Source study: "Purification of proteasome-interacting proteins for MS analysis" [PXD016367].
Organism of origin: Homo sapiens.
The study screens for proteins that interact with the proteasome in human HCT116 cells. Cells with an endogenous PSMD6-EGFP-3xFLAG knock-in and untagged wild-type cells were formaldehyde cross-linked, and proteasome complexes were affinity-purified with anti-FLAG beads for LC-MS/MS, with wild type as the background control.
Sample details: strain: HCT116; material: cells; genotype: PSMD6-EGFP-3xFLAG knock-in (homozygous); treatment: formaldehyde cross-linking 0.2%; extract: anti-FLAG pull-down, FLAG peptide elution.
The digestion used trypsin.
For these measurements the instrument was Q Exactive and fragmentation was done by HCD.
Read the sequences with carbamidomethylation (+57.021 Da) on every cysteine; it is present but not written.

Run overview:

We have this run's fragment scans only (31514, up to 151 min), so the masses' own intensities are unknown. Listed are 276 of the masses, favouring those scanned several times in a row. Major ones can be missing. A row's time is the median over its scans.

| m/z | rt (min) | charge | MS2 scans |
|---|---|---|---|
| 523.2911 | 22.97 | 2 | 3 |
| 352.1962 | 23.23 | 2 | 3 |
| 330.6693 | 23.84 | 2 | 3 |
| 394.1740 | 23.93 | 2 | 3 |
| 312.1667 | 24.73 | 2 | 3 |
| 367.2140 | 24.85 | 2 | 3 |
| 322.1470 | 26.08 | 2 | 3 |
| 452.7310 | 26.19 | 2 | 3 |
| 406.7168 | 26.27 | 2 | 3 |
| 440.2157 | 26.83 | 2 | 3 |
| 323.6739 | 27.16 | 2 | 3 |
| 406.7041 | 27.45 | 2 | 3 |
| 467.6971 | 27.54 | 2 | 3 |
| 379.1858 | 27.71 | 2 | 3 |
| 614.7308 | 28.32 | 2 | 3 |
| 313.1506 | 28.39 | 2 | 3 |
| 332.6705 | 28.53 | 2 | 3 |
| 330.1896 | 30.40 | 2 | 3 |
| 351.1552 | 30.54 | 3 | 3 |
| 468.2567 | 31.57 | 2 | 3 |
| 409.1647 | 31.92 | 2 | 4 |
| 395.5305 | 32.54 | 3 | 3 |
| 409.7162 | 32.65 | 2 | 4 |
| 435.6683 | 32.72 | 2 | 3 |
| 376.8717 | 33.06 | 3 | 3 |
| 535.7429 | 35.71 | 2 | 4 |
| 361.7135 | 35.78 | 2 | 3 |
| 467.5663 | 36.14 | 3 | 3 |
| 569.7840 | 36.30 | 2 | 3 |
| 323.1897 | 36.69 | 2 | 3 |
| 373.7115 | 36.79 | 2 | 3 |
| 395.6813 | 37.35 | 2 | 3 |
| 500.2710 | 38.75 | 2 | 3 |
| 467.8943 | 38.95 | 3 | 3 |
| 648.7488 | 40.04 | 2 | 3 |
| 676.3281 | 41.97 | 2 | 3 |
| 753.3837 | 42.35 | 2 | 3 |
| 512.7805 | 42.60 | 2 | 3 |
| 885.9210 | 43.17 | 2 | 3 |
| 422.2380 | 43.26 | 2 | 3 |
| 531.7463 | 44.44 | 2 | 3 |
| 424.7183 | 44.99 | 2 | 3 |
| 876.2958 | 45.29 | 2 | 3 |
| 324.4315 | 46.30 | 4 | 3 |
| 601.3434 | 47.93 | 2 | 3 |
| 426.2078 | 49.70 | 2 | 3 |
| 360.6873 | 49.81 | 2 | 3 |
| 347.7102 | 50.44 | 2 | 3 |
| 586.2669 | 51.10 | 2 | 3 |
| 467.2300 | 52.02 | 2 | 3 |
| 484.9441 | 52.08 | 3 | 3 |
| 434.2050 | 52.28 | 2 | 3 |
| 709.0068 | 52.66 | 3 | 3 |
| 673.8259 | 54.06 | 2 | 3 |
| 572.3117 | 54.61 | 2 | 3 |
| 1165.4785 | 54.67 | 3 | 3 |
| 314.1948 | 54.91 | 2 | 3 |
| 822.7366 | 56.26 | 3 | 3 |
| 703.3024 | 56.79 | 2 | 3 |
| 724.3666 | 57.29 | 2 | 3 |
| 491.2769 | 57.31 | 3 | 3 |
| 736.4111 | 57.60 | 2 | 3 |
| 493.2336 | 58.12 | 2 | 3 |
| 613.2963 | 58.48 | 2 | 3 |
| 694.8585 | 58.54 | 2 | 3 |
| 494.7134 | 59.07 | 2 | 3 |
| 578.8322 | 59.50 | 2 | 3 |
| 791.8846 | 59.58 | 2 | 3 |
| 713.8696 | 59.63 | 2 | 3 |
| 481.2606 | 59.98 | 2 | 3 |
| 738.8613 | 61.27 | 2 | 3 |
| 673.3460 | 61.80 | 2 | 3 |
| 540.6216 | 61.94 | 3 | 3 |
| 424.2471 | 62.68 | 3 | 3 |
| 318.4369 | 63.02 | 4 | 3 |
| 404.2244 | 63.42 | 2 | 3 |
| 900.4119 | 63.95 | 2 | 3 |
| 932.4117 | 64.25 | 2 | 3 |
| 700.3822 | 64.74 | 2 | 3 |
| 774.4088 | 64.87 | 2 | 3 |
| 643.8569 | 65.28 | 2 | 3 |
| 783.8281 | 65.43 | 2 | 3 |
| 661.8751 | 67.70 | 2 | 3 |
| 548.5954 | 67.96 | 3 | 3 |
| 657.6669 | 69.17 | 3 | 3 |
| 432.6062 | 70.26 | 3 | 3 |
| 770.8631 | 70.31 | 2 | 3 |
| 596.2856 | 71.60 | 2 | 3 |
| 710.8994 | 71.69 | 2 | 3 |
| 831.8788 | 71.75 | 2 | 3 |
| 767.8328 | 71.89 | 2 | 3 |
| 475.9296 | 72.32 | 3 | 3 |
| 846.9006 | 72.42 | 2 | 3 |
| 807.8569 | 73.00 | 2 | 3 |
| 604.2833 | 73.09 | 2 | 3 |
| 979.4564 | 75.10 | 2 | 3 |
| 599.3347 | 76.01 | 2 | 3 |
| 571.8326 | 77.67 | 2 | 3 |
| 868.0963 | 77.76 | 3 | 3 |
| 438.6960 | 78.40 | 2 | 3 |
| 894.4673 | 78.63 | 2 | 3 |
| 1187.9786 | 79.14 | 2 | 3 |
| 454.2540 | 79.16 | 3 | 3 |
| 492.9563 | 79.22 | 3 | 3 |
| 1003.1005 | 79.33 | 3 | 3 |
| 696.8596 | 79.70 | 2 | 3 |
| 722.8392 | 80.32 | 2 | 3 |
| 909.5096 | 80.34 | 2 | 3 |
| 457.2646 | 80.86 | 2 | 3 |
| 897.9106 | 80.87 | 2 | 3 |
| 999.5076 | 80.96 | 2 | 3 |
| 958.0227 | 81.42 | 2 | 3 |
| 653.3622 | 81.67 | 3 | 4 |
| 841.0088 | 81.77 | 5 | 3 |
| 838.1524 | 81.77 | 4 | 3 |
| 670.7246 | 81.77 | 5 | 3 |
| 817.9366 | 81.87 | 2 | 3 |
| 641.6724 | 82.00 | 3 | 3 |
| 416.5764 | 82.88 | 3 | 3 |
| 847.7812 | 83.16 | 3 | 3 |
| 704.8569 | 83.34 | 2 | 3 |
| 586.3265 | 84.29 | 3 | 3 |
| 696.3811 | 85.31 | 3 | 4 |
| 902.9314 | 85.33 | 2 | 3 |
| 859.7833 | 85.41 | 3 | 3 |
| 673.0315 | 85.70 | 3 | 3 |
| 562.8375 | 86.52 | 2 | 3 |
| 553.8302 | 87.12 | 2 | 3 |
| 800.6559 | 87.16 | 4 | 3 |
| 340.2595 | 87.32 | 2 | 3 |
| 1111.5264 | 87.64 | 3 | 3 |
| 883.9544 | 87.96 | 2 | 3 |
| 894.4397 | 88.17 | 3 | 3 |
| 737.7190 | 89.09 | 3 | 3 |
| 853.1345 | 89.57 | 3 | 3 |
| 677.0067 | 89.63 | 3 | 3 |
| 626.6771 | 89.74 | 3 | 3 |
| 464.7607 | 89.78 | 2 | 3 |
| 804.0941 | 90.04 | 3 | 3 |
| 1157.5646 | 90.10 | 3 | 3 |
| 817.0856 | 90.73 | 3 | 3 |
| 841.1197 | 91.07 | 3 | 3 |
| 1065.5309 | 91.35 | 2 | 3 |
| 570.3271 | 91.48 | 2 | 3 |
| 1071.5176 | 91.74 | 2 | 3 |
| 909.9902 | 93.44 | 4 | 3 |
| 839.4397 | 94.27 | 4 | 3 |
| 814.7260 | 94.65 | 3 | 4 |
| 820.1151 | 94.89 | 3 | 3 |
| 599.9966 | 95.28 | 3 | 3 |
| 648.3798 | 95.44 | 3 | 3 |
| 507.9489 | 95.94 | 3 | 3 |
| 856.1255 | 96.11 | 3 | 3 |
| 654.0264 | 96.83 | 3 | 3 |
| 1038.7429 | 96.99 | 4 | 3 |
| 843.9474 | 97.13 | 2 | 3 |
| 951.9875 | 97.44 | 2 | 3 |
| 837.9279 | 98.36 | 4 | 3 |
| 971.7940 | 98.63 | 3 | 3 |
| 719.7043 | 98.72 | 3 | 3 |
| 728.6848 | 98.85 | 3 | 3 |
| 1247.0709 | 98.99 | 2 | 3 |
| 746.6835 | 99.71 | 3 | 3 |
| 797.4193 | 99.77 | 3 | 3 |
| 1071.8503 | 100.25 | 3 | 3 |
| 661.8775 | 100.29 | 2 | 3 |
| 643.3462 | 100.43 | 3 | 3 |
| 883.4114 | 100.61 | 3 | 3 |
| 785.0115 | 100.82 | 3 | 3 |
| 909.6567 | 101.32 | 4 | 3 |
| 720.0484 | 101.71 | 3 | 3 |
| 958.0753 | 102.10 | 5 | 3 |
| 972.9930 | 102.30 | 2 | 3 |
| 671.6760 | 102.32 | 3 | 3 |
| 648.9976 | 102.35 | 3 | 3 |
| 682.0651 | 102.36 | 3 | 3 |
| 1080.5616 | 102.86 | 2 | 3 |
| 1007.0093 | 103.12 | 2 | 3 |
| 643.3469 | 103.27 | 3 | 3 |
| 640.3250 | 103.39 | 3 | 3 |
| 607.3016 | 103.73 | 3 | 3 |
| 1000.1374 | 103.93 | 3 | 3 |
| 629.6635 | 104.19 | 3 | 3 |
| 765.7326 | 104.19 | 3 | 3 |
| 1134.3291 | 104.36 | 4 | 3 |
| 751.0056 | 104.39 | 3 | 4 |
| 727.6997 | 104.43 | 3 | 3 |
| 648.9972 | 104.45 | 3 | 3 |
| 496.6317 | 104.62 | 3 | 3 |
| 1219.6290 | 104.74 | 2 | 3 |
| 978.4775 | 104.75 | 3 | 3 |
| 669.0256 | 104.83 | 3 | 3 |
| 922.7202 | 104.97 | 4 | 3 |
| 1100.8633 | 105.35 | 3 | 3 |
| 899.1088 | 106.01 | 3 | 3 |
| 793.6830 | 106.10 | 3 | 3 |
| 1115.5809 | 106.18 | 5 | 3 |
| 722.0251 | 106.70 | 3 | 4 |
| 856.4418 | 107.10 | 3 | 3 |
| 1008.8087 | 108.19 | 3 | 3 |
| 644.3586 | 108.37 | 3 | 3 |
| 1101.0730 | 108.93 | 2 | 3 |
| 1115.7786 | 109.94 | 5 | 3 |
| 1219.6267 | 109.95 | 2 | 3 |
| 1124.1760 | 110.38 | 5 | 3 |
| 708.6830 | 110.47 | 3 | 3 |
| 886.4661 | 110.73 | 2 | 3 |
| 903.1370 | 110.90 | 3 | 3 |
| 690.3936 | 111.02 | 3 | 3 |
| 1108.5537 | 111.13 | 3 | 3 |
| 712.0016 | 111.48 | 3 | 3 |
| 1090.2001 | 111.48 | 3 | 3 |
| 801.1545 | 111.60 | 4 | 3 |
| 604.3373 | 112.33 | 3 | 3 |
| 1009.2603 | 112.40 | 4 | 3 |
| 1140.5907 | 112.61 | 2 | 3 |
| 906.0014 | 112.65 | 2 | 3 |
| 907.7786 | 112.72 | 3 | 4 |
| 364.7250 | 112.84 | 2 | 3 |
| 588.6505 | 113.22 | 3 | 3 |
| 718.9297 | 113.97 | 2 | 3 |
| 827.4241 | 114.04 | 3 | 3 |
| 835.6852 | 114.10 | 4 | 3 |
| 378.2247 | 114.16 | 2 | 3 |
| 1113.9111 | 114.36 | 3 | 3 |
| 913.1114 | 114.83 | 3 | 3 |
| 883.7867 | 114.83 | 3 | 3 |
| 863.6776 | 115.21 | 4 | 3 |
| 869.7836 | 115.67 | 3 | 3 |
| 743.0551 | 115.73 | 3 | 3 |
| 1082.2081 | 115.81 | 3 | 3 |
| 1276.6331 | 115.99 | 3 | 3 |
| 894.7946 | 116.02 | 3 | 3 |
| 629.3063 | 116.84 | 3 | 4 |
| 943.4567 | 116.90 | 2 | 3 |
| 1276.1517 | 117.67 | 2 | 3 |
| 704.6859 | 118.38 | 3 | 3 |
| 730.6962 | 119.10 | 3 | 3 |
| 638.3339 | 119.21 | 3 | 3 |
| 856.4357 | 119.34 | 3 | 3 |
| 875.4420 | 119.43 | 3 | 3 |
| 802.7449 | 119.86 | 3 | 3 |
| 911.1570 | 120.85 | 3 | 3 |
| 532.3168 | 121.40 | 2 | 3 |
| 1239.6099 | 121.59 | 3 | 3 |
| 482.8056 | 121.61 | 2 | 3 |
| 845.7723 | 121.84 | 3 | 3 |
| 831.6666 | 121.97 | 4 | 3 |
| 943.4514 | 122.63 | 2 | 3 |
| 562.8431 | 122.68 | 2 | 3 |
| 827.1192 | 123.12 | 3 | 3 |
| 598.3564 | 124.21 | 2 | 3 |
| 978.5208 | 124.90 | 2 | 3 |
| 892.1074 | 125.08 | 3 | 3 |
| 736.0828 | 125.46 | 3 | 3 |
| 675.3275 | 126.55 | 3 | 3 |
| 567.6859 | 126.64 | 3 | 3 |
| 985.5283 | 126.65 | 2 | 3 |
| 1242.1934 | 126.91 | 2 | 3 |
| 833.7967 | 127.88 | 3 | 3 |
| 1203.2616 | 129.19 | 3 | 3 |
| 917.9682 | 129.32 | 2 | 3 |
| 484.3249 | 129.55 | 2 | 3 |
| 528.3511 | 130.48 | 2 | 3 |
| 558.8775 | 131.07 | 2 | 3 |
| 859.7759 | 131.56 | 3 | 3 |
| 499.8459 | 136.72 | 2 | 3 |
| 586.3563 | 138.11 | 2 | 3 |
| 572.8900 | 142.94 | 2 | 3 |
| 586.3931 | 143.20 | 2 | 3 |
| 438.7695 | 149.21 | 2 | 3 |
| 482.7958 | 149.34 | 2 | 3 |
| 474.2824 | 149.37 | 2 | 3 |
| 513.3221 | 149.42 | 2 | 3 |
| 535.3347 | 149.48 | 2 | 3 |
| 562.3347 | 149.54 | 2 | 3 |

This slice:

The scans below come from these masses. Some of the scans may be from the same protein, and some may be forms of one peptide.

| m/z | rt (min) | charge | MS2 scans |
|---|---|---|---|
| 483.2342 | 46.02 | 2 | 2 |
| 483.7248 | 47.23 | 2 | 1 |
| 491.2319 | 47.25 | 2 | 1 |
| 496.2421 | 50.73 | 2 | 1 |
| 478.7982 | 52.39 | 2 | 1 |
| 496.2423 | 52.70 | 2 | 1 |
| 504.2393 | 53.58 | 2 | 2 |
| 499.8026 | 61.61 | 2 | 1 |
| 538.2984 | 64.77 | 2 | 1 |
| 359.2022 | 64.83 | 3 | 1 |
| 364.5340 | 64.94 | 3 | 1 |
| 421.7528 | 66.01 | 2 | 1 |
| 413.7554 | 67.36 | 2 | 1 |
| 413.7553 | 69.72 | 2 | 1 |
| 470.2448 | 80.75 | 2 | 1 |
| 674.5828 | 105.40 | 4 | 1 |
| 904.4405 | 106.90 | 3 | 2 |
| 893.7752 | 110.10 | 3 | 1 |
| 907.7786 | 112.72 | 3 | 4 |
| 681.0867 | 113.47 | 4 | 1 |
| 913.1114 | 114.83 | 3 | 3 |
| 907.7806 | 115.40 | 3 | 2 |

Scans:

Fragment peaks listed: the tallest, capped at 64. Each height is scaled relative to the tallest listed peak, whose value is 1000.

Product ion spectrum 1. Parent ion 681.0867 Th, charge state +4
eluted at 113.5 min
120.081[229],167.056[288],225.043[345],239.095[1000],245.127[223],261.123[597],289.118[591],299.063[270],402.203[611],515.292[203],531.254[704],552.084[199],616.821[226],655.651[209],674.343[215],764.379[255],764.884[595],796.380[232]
Call: [+26.0157]-DFLLPFLEEPM[+15.9949]DTEADLQFRPR, probability 35%; or none of these, probability 65%
Protein: 26S proteasome non-ATPase regulatory subunit 3 (PSMD3, O43242), if the peptide is right
Labelled peaks:
531.25 y_13+++
402.20 b_3
261.12 a_2
289.12 b_2
764.38 y_13-CH4SO++
796.38 y_13++
120.08 Imm-F
616.82 y_10++
245.13 int PF
674.34 y_11++
515.29 b_4

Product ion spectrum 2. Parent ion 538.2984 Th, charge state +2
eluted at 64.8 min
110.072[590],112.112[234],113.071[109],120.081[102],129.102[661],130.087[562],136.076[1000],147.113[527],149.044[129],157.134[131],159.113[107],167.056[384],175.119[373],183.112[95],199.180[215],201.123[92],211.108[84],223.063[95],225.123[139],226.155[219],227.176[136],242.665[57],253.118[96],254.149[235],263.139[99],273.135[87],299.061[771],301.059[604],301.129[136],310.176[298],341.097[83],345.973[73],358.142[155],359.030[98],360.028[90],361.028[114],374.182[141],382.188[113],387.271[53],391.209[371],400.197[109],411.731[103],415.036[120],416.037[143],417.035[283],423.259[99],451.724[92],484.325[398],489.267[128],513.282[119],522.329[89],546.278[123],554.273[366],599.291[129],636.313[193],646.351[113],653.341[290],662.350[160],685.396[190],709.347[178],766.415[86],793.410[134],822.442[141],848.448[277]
Call: [+26.0157]-LNHYVLYK, probability 90%
Protein: 26S proteasome non-ATPase regulatory subunit 3 (PSMD3, O43242)
Labelled peaks:
136.08 Imm-Y
129.10 y_1-H2O
110.07 Imm-H
130.09 y_1-NH3
147.11 y_1
391.21 b_3
554.27 b_4
310.18 y_2
653.34 b_5
254.15 b_2
112.11 a_1
226.16 a_2
636.31 b_5-NH3
685.40 y_5
822.44 y_6
374.18 b_3-NH3
301.13 int HY
513.28 int HYVL
400.20 int HYV
411.73 y_6++
263.14 int YV
423.26 y_3
522.33 y_4
273.14 int HY-CO
766.42 b_6

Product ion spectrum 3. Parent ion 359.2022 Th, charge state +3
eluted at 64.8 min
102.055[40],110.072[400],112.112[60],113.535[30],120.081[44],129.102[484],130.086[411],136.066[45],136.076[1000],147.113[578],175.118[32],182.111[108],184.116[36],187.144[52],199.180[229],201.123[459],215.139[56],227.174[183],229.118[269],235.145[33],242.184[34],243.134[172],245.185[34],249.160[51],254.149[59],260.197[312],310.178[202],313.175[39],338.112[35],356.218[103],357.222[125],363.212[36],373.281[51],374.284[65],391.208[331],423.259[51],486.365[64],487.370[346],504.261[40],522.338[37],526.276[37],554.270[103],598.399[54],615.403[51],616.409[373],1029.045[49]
Same neutral mass as scan 2, at another charge and at about the same time. The peaks in common include scan 2's b_2, b_3, b_4, y_1, y_2 and y_3.
Call: [+26.0157]-LNHYVLYK, probability 85%; or none of these, probability 15%
Protein: 26S proteasome non-ATPase regulatory subunit 3 (PSMD3, O43242)
Labelled peaks:
136.08 Imm-Y
147.11 y_1
129.10 y_1-H2O
130.09 y_1-NH3
110.07 Imm-H
391.21 b_3
310.18 y_2
554.27 b_4
112.11 a_1
254.15 b_2
423.26 y_3
526.28 a_4
363.21 a_3

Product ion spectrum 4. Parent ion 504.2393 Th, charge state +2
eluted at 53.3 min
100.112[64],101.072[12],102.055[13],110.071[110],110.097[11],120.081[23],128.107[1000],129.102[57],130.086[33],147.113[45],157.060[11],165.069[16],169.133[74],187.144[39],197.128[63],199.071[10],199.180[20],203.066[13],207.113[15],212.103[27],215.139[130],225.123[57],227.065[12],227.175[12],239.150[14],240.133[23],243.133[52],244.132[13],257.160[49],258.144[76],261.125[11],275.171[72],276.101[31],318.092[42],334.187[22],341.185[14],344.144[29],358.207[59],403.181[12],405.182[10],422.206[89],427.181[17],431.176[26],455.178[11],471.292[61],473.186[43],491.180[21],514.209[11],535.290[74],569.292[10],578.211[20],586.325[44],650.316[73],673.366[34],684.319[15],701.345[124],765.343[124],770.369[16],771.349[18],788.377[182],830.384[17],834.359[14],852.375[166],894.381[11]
Call: [+42.0106]-ISDDLM[+15.9949]QK, probability 85%; or none of these, probability 15%
Protein: 26S proteasome non-ATPase regulatory subunit 3 (PSMD3, O43242)
Labelled peaks:
128.11 a_1
788.38 y_7-CH4SO
852.38 y_7
215.14 a_2
701.35 y_6-CH4SO
765.34 y_6
422.21 y_3
258.14 y_2-NH3
535.29 y_4
650.32 y_5
275.17 y_2
471.29 y_4-CH4SO
358.21 y_3-CH4SO
129.10 y_1-H2O
225.12 b_2-H2O
243.13 b_2
257.16 y_2-H2O
147.11 y_1
473.19 b_4
318.09 int SDD
130.09 y_1-NH3
276.10 int M[+15.9949]Q
344.14 int DDL
431.18 int SDDL
491.18 int DDLM[+15.9949]
834.36 y_7-H2O
203.07 int SD
101.07 Imm-Q
261.13 int LM[+15.9949]
455.18 b_4-H2O
405.18 y_3-NH3

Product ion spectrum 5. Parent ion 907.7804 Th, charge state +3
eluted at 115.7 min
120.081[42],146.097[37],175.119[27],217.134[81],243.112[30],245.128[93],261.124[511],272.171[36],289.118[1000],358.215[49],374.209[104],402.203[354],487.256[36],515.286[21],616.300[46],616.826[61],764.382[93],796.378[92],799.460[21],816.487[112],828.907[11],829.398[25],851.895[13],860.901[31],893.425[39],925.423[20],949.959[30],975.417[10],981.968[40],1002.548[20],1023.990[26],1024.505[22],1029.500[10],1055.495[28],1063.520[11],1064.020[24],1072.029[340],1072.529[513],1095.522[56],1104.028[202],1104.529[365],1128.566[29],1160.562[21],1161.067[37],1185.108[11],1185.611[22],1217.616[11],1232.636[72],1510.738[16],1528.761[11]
Call: [+26.0157]-DFLLPFLEEPM[+15.9949]DTEADLQFRPR, probability 80%; or none of these, probability 20%
Protein: 26S proteasome non-ATPase regulatory subunit 3 (PSMD3, O43242), if the peptide is right
Labelled peaks:
289.12 b_2
1072.53 y_18-CH4SO++ iso1
261.12 a_2
1104.53 y_18++ iso1
402.20 b_3
1072.03 y_18-CH4SO++
1104.03 y_18++
816.49 y_6
374.21 a_3
764.38 y_13-CH4SO++
245.13 int PF
796.38 y_13++
217.13 int PF-CO
1232.64 y_10
616.83 y_10++
1095.52 y_18-NH3++
358.22 int LPF
616.30 int PFLEE
120.08 Imm-F
981.97 y_16++
893.43 y_15-CH4SO++
1161.07 y_19++ iso1
272.17 y_2
487.26 int PFLE
860.90 y_14++
949.96 y_16-CH4SO++
1128.57 y_19-CH4SO++
1055.50 y_17++
175.12 y_1
1160.56 y_19++
799.46 y_6-NH3
515.29 b_4
1002.55 y_8
925.42 y_15++
851.90 y_14-H2O++
828.91 y_14-CH4SO++

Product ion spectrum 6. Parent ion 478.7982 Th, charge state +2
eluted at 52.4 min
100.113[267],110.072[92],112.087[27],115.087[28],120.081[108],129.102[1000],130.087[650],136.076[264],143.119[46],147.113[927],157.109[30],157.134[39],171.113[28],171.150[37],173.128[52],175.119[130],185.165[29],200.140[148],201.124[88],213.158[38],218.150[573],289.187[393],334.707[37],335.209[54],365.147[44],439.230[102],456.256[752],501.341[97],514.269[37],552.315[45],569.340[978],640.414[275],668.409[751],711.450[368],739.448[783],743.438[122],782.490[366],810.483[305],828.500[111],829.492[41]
Call: RALDLVAAK, probability 99%
Protein: 26S proteasome non-ATPase regulatory subunit 3 (PSMD3, O43242)
Labelled peaks:
129.10 y_1-H2O
569.34 b_5
147.11 y_1
739.45 b_7
456.26 b_4
668.41 b_6
130.09 y_1-NH3
218.15 y_2
289.19 y_3
711.45 a_7
782.49 a_8
810.48 b_8
640.41 a_6
200.14 y_2-H2O
439.23 b_4-NH3
501.34 y_5
201.12 y_2-NH3
143.12 int VA-CO
552.32 b_5-NH3
213.16 int LV
334.71 b_6++
185.17 int LV-CO
171.11 int VA
112.09 Imm-R-NH3

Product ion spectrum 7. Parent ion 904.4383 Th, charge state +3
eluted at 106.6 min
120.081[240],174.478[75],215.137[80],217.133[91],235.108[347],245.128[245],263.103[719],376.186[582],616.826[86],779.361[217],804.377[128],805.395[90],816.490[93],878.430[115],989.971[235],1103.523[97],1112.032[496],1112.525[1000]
Call: DFLLPFLEEPM[+31.9898]DTEADLQFRPR, probability 35%; or none of these, probability 65%
Protein: 26S proteasome non-ATPase regulatory subunit 3 (PSMD3, O43242), if the peptide is right
Labelled peaks:
1112.53 y_18++ iso1
263.10 b_2
376.19 b_3
1112.03 y_18++
235.11 a_2
245.13 int PF
120.08 Imm-F
989.97 y_16++
804.38 y_13++
1103.52 y_18-NH3++
816.49 y_6
217.13 int PF-CO
616.83 y_10++

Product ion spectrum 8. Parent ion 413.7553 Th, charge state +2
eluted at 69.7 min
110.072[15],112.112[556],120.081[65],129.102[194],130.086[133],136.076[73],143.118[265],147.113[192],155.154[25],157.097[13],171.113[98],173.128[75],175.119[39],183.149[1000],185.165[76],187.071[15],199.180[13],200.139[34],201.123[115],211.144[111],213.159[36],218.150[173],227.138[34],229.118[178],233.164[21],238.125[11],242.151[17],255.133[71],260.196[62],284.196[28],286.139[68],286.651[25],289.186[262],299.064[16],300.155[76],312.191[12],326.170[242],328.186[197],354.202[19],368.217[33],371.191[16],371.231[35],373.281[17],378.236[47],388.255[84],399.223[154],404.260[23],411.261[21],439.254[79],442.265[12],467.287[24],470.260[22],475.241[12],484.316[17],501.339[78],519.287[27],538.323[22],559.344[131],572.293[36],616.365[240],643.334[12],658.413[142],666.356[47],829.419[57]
Relative to scan 6, this peptide measures about 130.09 Da lighter. The peaks in common include that scan's y_1, y_2, y_3 and y_5. Moved by the same mass: that scan's b_4 to 326.17 (b_3 here), b_5 to 439.25 (b_4 here), b_6 to 538.32 (b_5 here).
Call: [+26.0157]-ALDLVAAK, probability 90%
Protein: 26S proteasome non-ATPase regulatory subunit 3 (PSMD3, O43242)
Labelled peaks:
183.15 a_2
143.12 int VA-CO
289.19 y_3
326.17 b_3
616.37 y_6
328.19 int DLV
129.10 y_1-H2O
147.11 y_1
229.12 int LD
218.15 y_2
399.22 int DLVA
130.09 y_1-NH3
201.12 y_2-NH3
211.14 b_2
171.11 int VA
388.26 y_4
439.25 b_4
501.34 y_5
185.17 int LV-CO
213.16 int LV
371.23 y_4-NH3
200.14 y_2-H2O
284.20 int LVA
538.32 b_5
411.26 a_4
484.32 y_5-NH3
242.15 int VAA

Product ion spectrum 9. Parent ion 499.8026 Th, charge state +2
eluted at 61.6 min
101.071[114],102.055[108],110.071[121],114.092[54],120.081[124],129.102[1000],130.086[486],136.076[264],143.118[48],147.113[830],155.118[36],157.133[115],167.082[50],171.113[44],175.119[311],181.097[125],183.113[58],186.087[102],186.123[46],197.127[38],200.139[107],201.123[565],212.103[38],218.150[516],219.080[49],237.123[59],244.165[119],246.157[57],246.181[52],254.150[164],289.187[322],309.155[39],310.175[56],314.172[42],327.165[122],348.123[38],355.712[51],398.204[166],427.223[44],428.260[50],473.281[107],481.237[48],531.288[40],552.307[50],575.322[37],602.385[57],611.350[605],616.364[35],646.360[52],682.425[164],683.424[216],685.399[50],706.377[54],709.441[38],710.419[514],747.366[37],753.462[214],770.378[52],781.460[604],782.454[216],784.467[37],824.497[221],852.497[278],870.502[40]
Compared with scan 6, this peptide measures about 42.01 Da heavier. Recurring here: scan 6's y_1, y_2 and y_3. Shifted by that mass, divided by the ion's charge: that scan's b_5 to 611.35, b_6 to 710.42, b_6++ to 355.71, b_7 to 781.46, b_8 to 852.50.
Call: [+42.0106]-RALDLVAAK, probability 80%; or none of these, probability 20%
Protein: 26S proteasome non-ATPase regulatory subunit 3 (PSMD3, O43242), if the peptide is right
Labelled peaks:
129.10 y_1-H2O
147.11 y_1
611.35 b_5
781.46 b_7
201.12 y_2-NH3
218.15 y_2
710.42 b_6
130.09 y_1-NH3
289.19 y_3
852.50 b_8
824.50 a_8
753.46 a_7
682.43 a_6
200.14 y_2-H2O
355.71 b_6++
481.24 b_4-NH3
143.12 int VA-CO
171.11 int VA
616.36 y_6

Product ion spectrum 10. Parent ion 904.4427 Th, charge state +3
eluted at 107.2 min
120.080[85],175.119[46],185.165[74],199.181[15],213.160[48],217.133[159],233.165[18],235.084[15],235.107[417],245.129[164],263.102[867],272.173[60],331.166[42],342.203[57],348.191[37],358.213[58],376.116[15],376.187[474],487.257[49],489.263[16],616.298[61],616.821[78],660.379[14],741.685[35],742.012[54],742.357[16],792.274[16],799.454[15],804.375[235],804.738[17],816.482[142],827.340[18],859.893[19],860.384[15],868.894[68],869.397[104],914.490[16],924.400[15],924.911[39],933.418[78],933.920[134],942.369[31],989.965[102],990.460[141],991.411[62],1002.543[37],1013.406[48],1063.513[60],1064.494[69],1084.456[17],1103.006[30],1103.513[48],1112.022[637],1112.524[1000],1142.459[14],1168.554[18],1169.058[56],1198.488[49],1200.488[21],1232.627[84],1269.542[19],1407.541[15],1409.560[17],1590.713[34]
Call: DFLLPFLEEP[+15.9949]M[+15.9949]DTEADLQFRPR, probability 75%; or none of these, probability 25%
Protein: 26S proteasome non-ATPase regulatory subunit 3 (PSMD3, O43242), if the peptide is right
Labelled peaks:
1112.52 y_18++ iso1
263.10 b_2
1112.02 y_18++
376.19 b_3
235.11 a_2
804.38 y_13++
245.13 int PF
217.13 int PF-CO
816.48 y_6
990.46 y_16++ iso1
933.92 y_15++ iso1
869.40 y_14++ iso1
989.97 y_16++
120.08 Imm-F
1232.63 y_10
933.42 y_15++
616.82 y_10++
868.89 y_14++
616.30 int PFLEE
272.17 y_2
358.21 int LPF
487.26 int PFLE
1103.51 y_18-NH3++
175.12 y_1
924.91 y_15-NH3++
1002.54 y_8
348.19 a_3
1590.71 y_13-NH3
1103.01 y_18-H2O++
859.89 y_14-H2O++
1168.55 y_19++
489.26 b_4
914.49 y_7-NH3
799.45 y_6-NH3
860.38 y_14-NH3++
376.12 int P[+15.9949]M[+15.9949]D
924.40 y_15-H2O++

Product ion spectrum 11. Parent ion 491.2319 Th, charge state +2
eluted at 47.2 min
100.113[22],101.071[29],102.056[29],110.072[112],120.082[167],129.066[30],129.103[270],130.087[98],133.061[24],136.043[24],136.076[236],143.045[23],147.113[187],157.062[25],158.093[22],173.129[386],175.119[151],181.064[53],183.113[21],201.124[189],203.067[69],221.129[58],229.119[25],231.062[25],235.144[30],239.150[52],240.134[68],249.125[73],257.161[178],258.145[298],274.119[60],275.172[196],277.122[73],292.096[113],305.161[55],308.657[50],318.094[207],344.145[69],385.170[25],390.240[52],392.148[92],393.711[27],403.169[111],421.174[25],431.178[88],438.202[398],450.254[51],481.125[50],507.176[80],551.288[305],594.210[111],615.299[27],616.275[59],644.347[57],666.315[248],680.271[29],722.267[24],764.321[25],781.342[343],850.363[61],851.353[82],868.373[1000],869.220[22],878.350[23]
Call: ISDDLM[+31.9898]QK, probability 90%
Protein: 26S proteasome non-ATPase regulatory subunit 3 (PSMD3, O43242)
Labelled peaks:
868.37 y_7
438.20 y_3
173.13 a_2
781.34 y_6
551.29 y_4
258.15 y_2-NH3
129.10 y_1-H2O
666.32 y_5
318.09 int SDD
275.17 y_2
201.12 b_2
147.11 y_1
257.16 y_2-H2O
292.10 int M[+31.9898]Q
130.09 y_1-NH3
392.15 int DLM[+31.9898]
431.18 b_4
851.35 y_7-NH3
507.18 int DDLM[+31.9898]
277.12 int LM[+31.9898]
203.07 int SD
344.15 int DDL
850.36 y_7-H2O
101.07 Imm-Q
764.32 y_6-NH3
231.06 int DD
229.12 int DL
421.17 y_3-NH3
183.11 b_2-H2O

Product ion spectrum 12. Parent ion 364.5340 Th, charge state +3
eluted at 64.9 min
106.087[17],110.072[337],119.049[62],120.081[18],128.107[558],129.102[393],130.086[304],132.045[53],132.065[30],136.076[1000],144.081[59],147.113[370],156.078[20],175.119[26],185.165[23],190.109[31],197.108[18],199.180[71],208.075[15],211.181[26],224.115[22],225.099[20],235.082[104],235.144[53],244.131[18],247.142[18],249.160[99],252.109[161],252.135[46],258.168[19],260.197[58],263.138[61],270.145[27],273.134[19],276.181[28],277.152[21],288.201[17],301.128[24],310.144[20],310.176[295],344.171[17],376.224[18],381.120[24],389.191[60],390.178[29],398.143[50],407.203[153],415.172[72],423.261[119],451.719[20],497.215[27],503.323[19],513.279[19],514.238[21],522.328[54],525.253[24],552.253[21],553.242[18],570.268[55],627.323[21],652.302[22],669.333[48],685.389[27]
Relative to scan 3, this peptide measures about 16.00 Da heavier. Recurring here: scan 3's y_1, y_2 and y_3. Shifted by that mass: scan 3's b_2 to 270.15, b_3 to 407.20, b_4 to 570.27.
Call: [+42.0106]-LNHYVLYK, probability 80%; or none of these, probability 20%
Protein: 26S proteasome non-ATPase regulatory subunit 3 (PSMD3, O43242), if the peptide is right
Labelled peaks:
136.08 Imm-Y
128.11 a_1
129.10 y_1-H2O
147.11 y_1
110.07 Imm-H
130.09 y_1-NH3
310.18 y_2
252.11 int NH
407.20 b_3
423.26 y_3
249.16 int LY-CO
415.17 int NHY
263.14 int YV
389.19 b_3-H2O
570.27 b_4
522.33 y_4
235.14 int YV-CO
669.33 b_5
252.14 b_2-H2O
390.18 b_3-NH3
270.15 b_2
685.39 y_5
301.13 int HY
652.30 b_5-NH3
224.12 int NH-CO
552.25 b_4-H2O
277.15 int LY
514.24 int NHYV
273.13 int HY-CO
513.28 int HYVL
376.22 int YVL
553.24 b_4-NH3

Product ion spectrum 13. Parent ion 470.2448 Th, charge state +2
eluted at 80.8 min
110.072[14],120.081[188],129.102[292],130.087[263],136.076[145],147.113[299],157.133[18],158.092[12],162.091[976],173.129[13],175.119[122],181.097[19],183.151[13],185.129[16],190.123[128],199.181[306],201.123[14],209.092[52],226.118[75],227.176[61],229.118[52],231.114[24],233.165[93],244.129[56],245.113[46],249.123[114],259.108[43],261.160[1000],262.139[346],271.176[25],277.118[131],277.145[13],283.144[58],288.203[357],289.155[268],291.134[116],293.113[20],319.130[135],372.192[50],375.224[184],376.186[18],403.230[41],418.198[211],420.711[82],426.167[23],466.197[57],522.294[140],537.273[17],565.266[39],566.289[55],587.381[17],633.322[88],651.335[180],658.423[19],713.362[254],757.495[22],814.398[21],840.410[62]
Call: [+26.0157]-VYEFLDK, probability 85%; or none of these, probability 15%
Protein: 26S proteasome non-ATPase regulatory subunit 3 (PSMD3, O43242)
Labelled peaks:
261.16 a_2
262.14 y_2
147.11 y_1
129.10 y_1-H2O
289.16 b_2
130.09 y_1-NH3
418.20 b_3
120.08 Imm-F
375.22 y_3
651.34 y_5
136.08 Imm-Y
522.29 y_4
277.12 int EF
249.12 int EF-CO
633.32 y_5-H2O
244.13 y_2-H2O
229.12 int LD
245.11 y_2-NH3
259.11 int EF-H2O
565.27 b_4
814.40 y_6
293.11 int YE
376.19 int FLD
537.27 a_4
201.12 int LD-CO

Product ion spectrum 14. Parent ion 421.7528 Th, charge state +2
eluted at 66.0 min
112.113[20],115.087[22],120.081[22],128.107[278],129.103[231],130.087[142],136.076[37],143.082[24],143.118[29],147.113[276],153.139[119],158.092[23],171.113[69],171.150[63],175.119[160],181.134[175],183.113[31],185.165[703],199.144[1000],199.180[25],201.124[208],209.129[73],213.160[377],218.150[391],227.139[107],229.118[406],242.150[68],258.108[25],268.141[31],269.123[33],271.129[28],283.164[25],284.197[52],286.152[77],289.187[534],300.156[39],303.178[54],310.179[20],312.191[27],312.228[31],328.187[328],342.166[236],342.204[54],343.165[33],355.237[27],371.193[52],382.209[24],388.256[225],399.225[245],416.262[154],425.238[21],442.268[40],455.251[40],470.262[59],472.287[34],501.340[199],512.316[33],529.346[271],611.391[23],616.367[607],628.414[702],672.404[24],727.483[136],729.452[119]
Relative to scan 8, the neutral mass is about 16.00 Da heavier. The peaks in common include that scan's y_1, y_2, y_3, y_4, y_5 and y_6. Shifted by that mass: scan 8's b_2 to 227.14, b_3 to 342.17, b_4 to 455.25.
Call: [+42.0106]-ALDLVAAK, probability 85%; or none of these, probability 15%
Protein: 26S proteasome non-ATPase regulatory subunit 3 (PSMD3, O43242)
Labelled peaks:
199.14 a_2
185.17 int LV-CO
616.37 y_6
289.19 y_3
229.12 int LD
218.15 y_2
213.16 int LV
328.19 int DLV
147.11 y_1
399.23 int DLVA
342.17 b_3
129.10 y_1-H2O
388.26 y_4
201.12 y_2-NH3
501.34 y_5
130.09 y_1-NH3
729.45 y_7
227.14 b_2
209.13 b_2-H2O
171.11 int VA
242.15 int VAA
342.20 int LDL
284.20 int LVA
455.25 b_4
143.12 int VA-CO
355.24 int LVAA
143.08 int AA
115.09 int AA-CO

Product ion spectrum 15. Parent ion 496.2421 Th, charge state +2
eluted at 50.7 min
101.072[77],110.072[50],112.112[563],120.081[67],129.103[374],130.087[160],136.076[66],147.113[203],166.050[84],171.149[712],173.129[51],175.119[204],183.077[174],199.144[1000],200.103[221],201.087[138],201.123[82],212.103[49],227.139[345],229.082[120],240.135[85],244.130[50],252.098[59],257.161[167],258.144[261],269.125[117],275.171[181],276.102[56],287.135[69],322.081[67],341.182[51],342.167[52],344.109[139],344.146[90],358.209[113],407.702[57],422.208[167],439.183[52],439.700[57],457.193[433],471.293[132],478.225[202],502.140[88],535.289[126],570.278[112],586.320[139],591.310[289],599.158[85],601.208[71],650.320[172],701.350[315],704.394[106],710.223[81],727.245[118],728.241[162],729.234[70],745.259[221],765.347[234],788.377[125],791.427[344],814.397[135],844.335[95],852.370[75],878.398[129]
Relative to scan 4, the neutral mass is about 15.99 Da lighter. Recurring here: that scan's y_1, y_2, y_3, y_4, y_5, y_6 and y_7. Shifted by that mass: that scan's b_2 to 227.14, b_4 to 457.19.
Call: [+26.0157]-ISDDLM[+15.9949]QK, probability 85%; or none of these, probability 15%
Protein: 26S proteasome non-ATPase regulatory subunit 3 (PSMD3, O43242)
Labelled peaks:
199.14 a_2
112.11 a_1
457.19 b_4
129.10 y_1-H2O
227.14 b_2
701.35 y_6-CH4SO
258.14 y_2-NH3
765.35 y_6
147.11 y_1
275.17 y_2
650.32 y_5
257.16 y_2-H2O
422.21 y_3
130.09 y_1-NH3
586.32 y_5-CH4SO
471.29 y_4-CH4SO
535.29 y_4
788.38 y_7-CH4SO
358.21 y_3-CH4SO
570.28 b_5
344.15 int DDL
101.07 Imm-Q
852.37 y_7
342.17 b_3
439.18 b_4-H2O

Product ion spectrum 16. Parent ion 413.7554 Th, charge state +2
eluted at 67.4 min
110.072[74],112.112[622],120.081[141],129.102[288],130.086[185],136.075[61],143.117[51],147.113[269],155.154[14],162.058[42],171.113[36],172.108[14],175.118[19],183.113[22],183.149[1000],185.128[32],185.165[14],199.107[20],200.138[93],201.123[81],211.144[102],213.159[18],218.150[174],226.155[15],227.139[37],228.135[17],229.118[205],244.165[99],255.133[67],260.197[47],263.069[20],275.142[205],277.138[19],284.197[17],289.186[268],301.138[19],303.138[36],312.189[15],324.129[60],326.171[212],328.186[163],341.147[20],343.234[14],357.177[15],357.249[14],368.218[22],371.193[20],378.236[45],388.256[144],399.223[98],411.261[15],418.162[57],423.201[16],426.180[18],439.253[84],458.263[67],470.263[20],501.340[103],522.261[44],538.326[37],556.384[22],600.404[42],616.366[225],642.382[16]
Same precursor as scan 8, but 2 min earlier. Recurring here: that scan's b_4, b_5, y_1, y_2, y_3, y_4, y_5 and y_6.
Call: [+26.0157]-ALDLVAAK, probability 85%; or none of these, probability 15%
Protein: 26S proteasome non-ATPase regulatory subunit 3 (PSMD3, O43242)
Labelled peaks:
183.15 a_2
129.10 y_1-H2O
147.11 y_1
289.19 y_3
616.37 y_6
326.17 b_3
229.12 int LD
130.09 y_1-NH3
218.15 y_2
328.19 int DLV
388.26 y_4
501.34 y_5
211.14 b_2
399.22 int DLVA
200.14 y_2-H2O
439.25 b_4
201.12 y_2-NH3
143.12 int VA-CO
538.33 b_5
171.11 int VA
213.16 int LV
284.20 int LVA
411.26 a_4
185.17 int LV-CO

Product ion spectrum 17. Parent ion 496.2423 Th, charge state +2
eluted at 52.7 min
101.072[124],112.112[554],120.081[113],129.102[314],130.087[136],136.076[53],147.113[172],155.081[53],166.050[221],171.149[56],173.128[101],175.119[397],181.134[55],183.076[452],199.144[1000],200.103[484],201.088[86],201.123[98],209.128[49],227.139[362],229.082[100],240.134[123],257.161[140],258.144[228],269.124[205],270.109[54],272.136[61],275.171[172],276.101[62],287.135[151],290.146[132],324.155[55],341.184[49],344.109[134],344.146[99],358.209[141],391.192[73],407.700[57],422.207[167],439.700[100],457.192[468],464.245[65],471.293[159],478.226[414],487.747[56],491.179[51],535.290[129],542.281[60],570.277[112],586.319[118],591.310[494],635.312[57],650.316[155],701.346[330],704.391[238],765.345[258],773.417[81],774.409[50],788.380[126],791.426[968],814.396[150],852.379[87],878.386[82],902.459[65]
The same precursor as scan 15, but 2 min later. Shared peaks include that scan's b_5, y_1, y_2, y_3, y_4, y_5, y_6 and y_7.
Call: [+26.0157]-ISDDLM[+15.9949]QK, probability 85%; or none of these, probability 15%
Protein: 26S proteasome non-ATPase regulatory subunit 3 (PSMD3, O43242)
Labelled peaks:
199.14 a_2
112.11 a_1
457.19 b_4
227.14 b_2
701.35 y_6-CH4SO
129.10 y_1-H2O
765.35 y_6
258.14 y_2-NH3
147.11 y_1
275.17 y_2
422.21 y_3
471.29 y_4-CH4SO
650.32 y_5
358.21 y_3-CH4SO
257.16 y_2-H2O
130.09 y_1-NH3
535.29 y_4
788.38 y_7-CH4SO
101.07 Imm-Q
586.32 y_5-CH4SO
570.28 b_5
344.15 int DDL
852.38 y_7
464.25 p-CH4SO++
542.28 a_5
324.16 b_3-H2O
491.18 int DDLM[+15.9949]
209.13 b_2-H2O

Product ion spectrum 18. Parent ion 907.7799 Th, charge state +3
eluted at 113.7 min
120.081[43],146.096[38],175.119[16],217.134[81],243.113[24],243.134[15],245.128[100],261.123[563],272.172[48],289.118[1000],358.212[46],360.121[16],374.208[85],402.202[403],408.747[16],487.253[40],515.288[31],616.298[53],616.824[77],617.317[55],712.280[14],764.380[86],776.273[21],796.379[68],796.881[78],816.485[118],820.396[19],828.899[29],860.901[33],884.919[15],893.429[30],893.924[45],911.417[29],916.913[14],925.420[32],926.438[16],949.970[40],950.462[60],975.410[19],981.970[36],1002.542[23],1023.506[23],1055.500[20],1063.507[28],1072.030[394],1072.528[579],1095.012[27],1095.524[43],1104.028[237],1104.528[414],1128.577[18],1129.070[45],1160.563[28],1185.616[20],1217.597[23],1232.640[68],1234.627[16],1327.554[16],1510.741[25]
Call: [+26.0157]-DFLLPFLEEPM[+15.9949]DTEADLQFRPR, probability 80%; or none of these, probability 20%
Protein: 26S proteasome non-ATPase regulatory subunit 3 (PSMD3, O43242), if the peptide is right
Labelled peaks:
289.12 b_2
1072.53 y_18-CH4SO++ iso1
261.12 a_2
1104.53 y_18++ iso1
402.20 b_3
1072.03 y_18-CH4SO++
1104.03 y_18++
816.49 y_6
245.13 int PF
764.38 y_13-CH4SO++
374.21 a_3
217.13 int PF-CO
796.88 y_13++ iso1
616.82 y_10++
1232.64 y_10
796.38 y_13++
616.30 int PFLEE
272.17 y_2
358.21 int LPF
893.92 y_15-CH4SO++ iso1
120.08 Imm-F
949.97 y_16-CH4SO++
487.25 int PFLE
981.97 y_16++
860.90 y_14++
925.42 y_15++
515.29 b_4
893.43 y_15-CH4SO++
828.90 y_14-CH4SO++
1160.56 y_19++
1095.01 y_18-H2O++
1002.54 y_8
1023.51 y_17-CH4SO++
1055.50 y_17++
408.75 y_6++
360.12 int PM[+15.9949]D
175.12 y_1
243.13 int LE
916.91 y_15-NH3++

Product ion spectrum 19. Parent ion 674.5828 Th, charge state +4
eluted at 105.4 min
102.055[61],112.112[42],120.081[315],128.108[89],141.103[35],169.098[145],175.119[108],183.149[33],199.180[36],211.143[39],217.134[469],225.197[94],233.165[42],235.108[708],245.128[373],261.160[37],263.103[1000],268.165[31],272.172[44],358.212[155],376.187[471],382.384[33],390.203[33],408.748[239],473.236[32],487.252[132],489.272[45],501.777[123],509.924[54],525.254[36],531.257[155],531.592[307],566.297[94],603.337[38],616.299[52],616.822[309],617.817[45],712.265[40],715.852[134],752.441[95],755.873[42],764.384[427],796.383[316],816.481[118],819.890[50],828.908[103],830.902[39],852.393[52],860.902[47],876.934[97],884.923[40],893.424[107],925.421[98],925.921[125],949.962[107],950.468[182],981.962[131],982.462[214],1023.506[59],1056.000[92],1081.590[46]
Call: DFLLPFLEEPM[+15.9949]DTEADLQFRPR, probability 99%
Protein: 26S proteasome non-ATPase regulatory subunit 3 (PSMD3, O43242)
Labelled peaks:
263.10 b_2
235.11 a_2
376.19 b_3
217.13 int PF-CO
764.38 y_13-CH4SO++
245.13 int PF
796.38 y_13++
120.08 Imm-F
616.82 y_10++
408.75 y_6++
982.46 y_16++ iso1
950.47 y_16-CH4SO++ iso1
531.26 y_13+++
358.21 int LPF
487.25 int PFLE
981.96 y_16++
925.92 y_15++ iso1
501.78 y_8++
816.48 y_6
175.12 y_1
893.42 y_15-CH4SO++
949.96 y_16-CH4SO++
925.42 y_15++
566.30 y_9++
102.06 Imm-E
852.39 y_14-NH3++
616.30 int PFLEE
860.90 y_14++
489.27 b_4
272.17 y_2
233.17 int FL-CO
211.14 int LP
261.16 int FL
390.20 int FLE
183.15 int LP-CO

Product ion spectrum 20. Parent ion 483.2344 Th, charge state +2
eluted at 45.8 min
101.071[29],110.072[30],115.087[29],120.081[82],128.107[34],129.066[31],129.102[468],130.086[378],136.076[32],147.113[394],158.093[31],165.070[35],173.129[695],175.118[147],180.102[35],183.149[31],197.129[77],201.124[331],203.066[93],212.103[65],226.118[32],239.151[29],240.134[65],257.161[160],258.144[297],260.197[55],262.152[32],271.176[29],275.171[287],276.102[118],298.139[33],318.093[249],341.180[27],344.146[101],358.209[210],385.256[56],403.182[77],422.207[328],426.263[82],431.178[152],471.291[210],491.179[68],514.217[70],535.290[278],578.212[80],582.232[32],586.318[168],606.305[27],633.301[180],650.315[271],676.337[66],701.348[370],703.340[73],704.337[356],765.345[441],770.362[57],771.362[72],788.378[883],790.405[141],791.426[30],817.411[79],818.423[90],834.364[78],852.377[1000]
Against scan 15, the neutral mass is about 26.02 Da lighter. Shared peaks include scan 15's y_1, y_2, y_3, y_4, y_5, y_6 and y_7. Moved by the same mass: scan 15's b_2 to 201.12, b_4 to 431.18.
Call: ISDDLM[+15.9949]QK, probability 99%
Protein: 26S proteasome non-ATPase regulatory subunit 3 (PSMD3, O43242)
Labelled peaks:
852.38 y_7
788.38 y_7-CH4SO
173.13 a_2
129.10 y_1-H2O
765.35 y_6
147.11 y_1
130.09 y_1-NH3
701.35 y_6-CH4SO
201.12 b_2
422.21 y_3
258.14 y_2-NH3
275.17 y_2
535.29 y_4
650.32 y_5
318.09 int SDD
471.29 y_4-CH4SO
358.21 y_3-CH4SO
586.32 y_5-CH4SO
257.16 y_2-H2O
431.18 b_4
276.10 int M[+15.9949]Q
344.15 int DDL
203.07 int SD
834.36 y_7-H2O
403.18 a_4
491.18 int DDLM[+15.9949]
298.14 b_3-H2O
101.07 Imm-Q

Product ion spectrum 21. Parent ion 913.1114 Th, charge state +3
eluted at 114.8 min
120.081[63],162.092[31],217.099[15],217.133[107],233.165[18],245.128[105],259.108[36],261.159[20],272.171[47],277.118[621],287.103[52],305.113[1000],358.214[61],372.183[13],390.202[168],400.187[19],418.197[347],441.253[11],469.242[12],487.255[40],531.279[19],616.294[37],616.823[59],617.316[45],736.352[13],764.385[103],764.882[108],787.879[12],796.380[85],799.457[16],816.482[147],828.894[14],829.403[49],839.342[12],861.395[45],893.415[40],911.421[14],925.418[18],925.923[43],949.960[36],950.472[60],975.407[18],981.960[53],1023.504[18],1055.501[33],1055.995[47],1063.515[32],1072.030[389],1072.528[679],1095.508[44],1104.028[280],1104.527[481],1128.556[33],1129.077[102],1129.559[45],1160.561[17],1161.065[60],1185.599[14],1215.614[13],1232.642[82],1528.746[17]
Call: [+42.0106]-DFLLPFLEEPM[+15.9949]DTEADLQFRPR, probability 30%; or none of these, probability 70%
Protein: 26S proteasome non-ATPase regulatory subunit 3 (PSMD3, O43242), if the peptide is right
Labelled peaks:
305.11 b_2
1072.53 y_18-CH4SO++ iso1
277.12 a_2
1104.53 y_18++ iso1
1072.03 y_18-CH4SO++
418.20 b_3
1104.03 y_18++
390.20 a_3
816.48 y_6
764.88 y_13-CH4SO++ iso1
217.13 int PF-CO
245.13 int PF
764.39 y_13-CH4SO++
796.38 y_13++
1232.64 y_10
120.08 Imm-F
358.21 int LPF
616.82 y_10++
981.96 y_16++
287.10 b_2-H2O
272.17 y_2
1056.00 y_17++ iso1
1129.56 b_9-H2O iso1
1095.51 y_18-NH3++
487.26 int PFLE
616.29 int PFLEE
949.96 y_16-CH4SO++
1055.50 y_17++
1128.56 b_9-H2O
261.16 int FL
400.19 b_3-H2O
531.28 b_4
925.42 y_15++
1023.50 y_17-CH4SO++
233.17 int FL-CO
1160.56 y_19++
799.46 y_6-NH3
1215.61 y_10-NH3
787.88 y_13-NH3++

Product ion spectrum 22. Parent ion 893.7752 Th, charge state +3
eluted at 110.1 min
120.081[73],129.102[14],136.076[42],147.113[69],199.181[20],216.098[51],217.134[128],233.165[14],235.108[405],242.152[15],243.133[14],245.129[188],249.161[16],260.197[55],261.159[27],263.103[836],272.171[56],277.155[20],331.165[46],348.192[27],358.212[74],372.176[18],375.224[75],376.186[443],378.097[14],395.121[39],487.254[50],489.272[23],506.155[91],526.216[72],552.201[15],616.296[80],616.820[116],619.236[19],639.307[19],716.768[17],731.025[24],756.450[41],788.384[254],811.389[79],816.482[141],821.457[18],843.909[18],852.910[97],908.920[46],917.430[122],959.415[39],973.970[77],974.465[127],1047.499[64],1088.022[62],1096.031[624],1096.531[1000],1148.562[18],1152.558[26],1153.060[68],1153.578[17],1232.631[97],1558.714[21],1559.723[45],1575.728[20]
Compared with scan 19, the neutral mass is about 16.00 Da lighter. The peaks in common include that scan's b_2, b_3, b_4, y_2, y_6 and y_10++. Shifted by that mass, divided by the ion's charge: that scan's y_13++ to 788.38, y_14++ to 852.91, y_15++ to 917.43, y_16++ to 973.97.
Call: DFLLPFLEEPMDTEADLQFRPR, probability 99%
Protein: 26S proteasome non-ATPase regulatory subunit 3 (PSMD3, O43242)
Labelled peaks:
1096.53 y_18++ iso1
263.10 b_2
1096.03 y_18++
376.19 b_3
235.11 a_2
788.38 y_13++
245.13 int PF
816.48 y_6
217.13 int PF-CO
974.47 y_16++ iso1
917.43 y_15++
616.82 y_10++
852.91 y_14++
1232.63 y_10
616.30 int PFLEE
973.97 y_16++
358.21 int LPF
120.08 Imm-F
1153.06 y_19++ iso1
1047.50 y_17++
272.17 y_2
487.25 int PFLE
908.92 y_15-NH3++
261.16 int FL
348.19 a_3
1152.56 y_19++
489.27 b_4
1558.71 y_13-NH3
1575.73 y_13
843.91 y_14-H2O++
372.18 int LEE
242.15 int LQ
233.17 int FL-CO
243.13 int LE

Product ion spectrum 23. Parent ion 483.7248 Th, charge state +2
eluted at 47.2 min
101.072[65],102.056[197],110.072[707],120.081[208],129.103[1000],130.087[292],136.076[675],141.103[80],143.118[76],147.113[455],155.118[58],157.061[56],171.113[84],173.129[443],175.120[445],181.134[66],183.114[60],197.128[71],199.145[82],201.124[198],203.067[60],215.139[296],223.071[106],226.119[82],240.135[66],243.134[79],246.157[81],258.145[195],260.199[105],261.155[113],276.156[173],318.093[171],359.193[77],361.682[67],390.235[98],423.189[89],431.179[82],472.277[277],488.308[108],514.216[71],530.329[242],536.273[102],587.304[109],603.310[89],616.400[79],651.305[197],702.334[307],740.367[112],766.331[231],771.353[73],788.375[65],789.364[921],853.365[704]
Against scan 20, the neutral mass is about 0.98 Da heavier. The peaks in common include that scan's b_2, b_4 and y_1. Moved by the same mass: that scan's y_2 to 276.16, y_3 to 423.19, y_4 to 536.27, y_5 to 651.31, y_6 to 766.33.
Call: ISDDLM[+15.9949]Q[+0.9840]K, probability 99%
Protein: 26S proteasome non-ATPase regulatory subunit 3 (PSMD3, O43242)
Labelled peaks:
129.10 y_1-H2O
789.36 y_7-CH4SO
853.37 y_7
147.11 y_1
173.13 a_2
702.33 y_6-CH4SO
130.09 y_1-NH3
472.28 y_4-CH4SO
766.33 y_6
201.12 b_2
651.31 y_5
258.15 y_2-H2O
276.16 y_2
318.09 int SDD
587.30 y_5-CH4SO
536.27 y_4
423.19 y_3
431.18 b_4
359.19 y_3-CH4SO
183.11 b_2-H2O

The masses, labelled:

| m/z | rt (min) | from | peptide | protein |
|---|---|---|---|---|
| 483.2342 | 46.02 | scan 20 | ISDDLM[+15.9949]QK | PSMD3 |
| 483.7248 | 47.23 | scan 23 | ISDDLM[+15.9949]Q[+0.9840]K | PSMD3 |
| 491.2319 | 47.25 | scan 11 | ISDDLM[+31.9898]QK | PSMD3 |
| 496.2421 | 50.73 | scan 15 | [+26.0157]-ISDDLM[+15.9949]QK | PSMD3 |
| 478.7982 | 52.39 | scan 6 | RALDLVAAK | PSMD3 |
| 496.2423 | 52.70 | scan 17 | [+26.0157]-ISDDLM[+15.9949]QK | PSMD3 |
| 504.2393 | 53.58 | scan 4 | [+42.0106]-ISDDLM[+15.9949]QK | PSMD3 |
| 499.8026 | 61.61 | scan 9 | [+42.0106]-RALDLVAAK (uncertain) | PSMD3, if the peptide is right |
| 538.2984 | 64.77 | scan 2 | [+26.0157]-LNHYVLYK | PSMD3 |
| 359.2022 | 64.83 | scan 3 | [+26.0157]-LNHYVLYK | PSMD3 |
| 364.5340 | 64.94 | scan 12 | [+42.0106]-LNHYVLYK (uncertain) | PSMD3, if the peptide is right |
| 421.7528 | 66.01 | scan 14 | [+42.0106]-ALDLVAAK | PSMD3 |
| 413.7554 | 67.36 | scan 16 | [+26.0157]-ALDLVAAK | PSMD3 |
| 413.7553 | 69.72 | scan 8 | [+26.0157]-ALDLVAAK | PSMD3 |
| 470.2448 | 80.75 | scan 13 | [+26.0157]-VYEFLDK | PSMD3 |
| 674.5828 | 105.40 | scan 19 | DFLLPFLEEPM[+15.9949]DTEADLQFRPR | PSMD3 |
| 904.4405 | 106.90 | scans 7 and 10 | DFLLPFLEEP[+15.9949]M[+15.9949]DTEADLQFRPR (uncertain) | PSMD3, if the peptide is right |
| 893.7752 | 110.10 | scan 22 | DFLLPFLEEPMDTEADLQFRPR | PSMD3 |
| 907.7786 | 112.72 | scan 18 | [+26.0157]-DFLLPFLEEPM[+15.9949]DTEADLQFRPR (uncertain) | PSMD3, if the peptide is right |
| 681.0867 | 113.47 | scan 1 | [+26.0157]-DFLLPFLEEPM[+15.9949]DTEADLQFRPR (only a guess) | PSMD3, if the peptide is right |
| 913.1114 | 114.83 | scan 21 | [+42.0106]-DFLLPFLEEPM[+15.9949]DTEADLQFRPR (only a guess) | PSMD3, if the peptide is right |
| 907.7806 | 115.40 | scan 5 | [+26.0157]-DFLLPFLEEPM[+15.9949]DTEADLQFRPR (uncertain) | PSMD3, if the peptide is right |

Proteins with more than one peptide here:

- Scans 2, 3, 4, 6, 8, 11, 13, 14, 15, 16, 17, 19, 20, 22 and 23: 6 peptides of 26S proteasome non-ATPase regulatory subunit 3 (PSMD3, O43242). These scans cover residues 108-115, 129-150, 187-194, 201-209 and 217-223 of its 534 residues. Scans 1, 5, 7, 9, 10, 12, 18 and 21 may belong here too.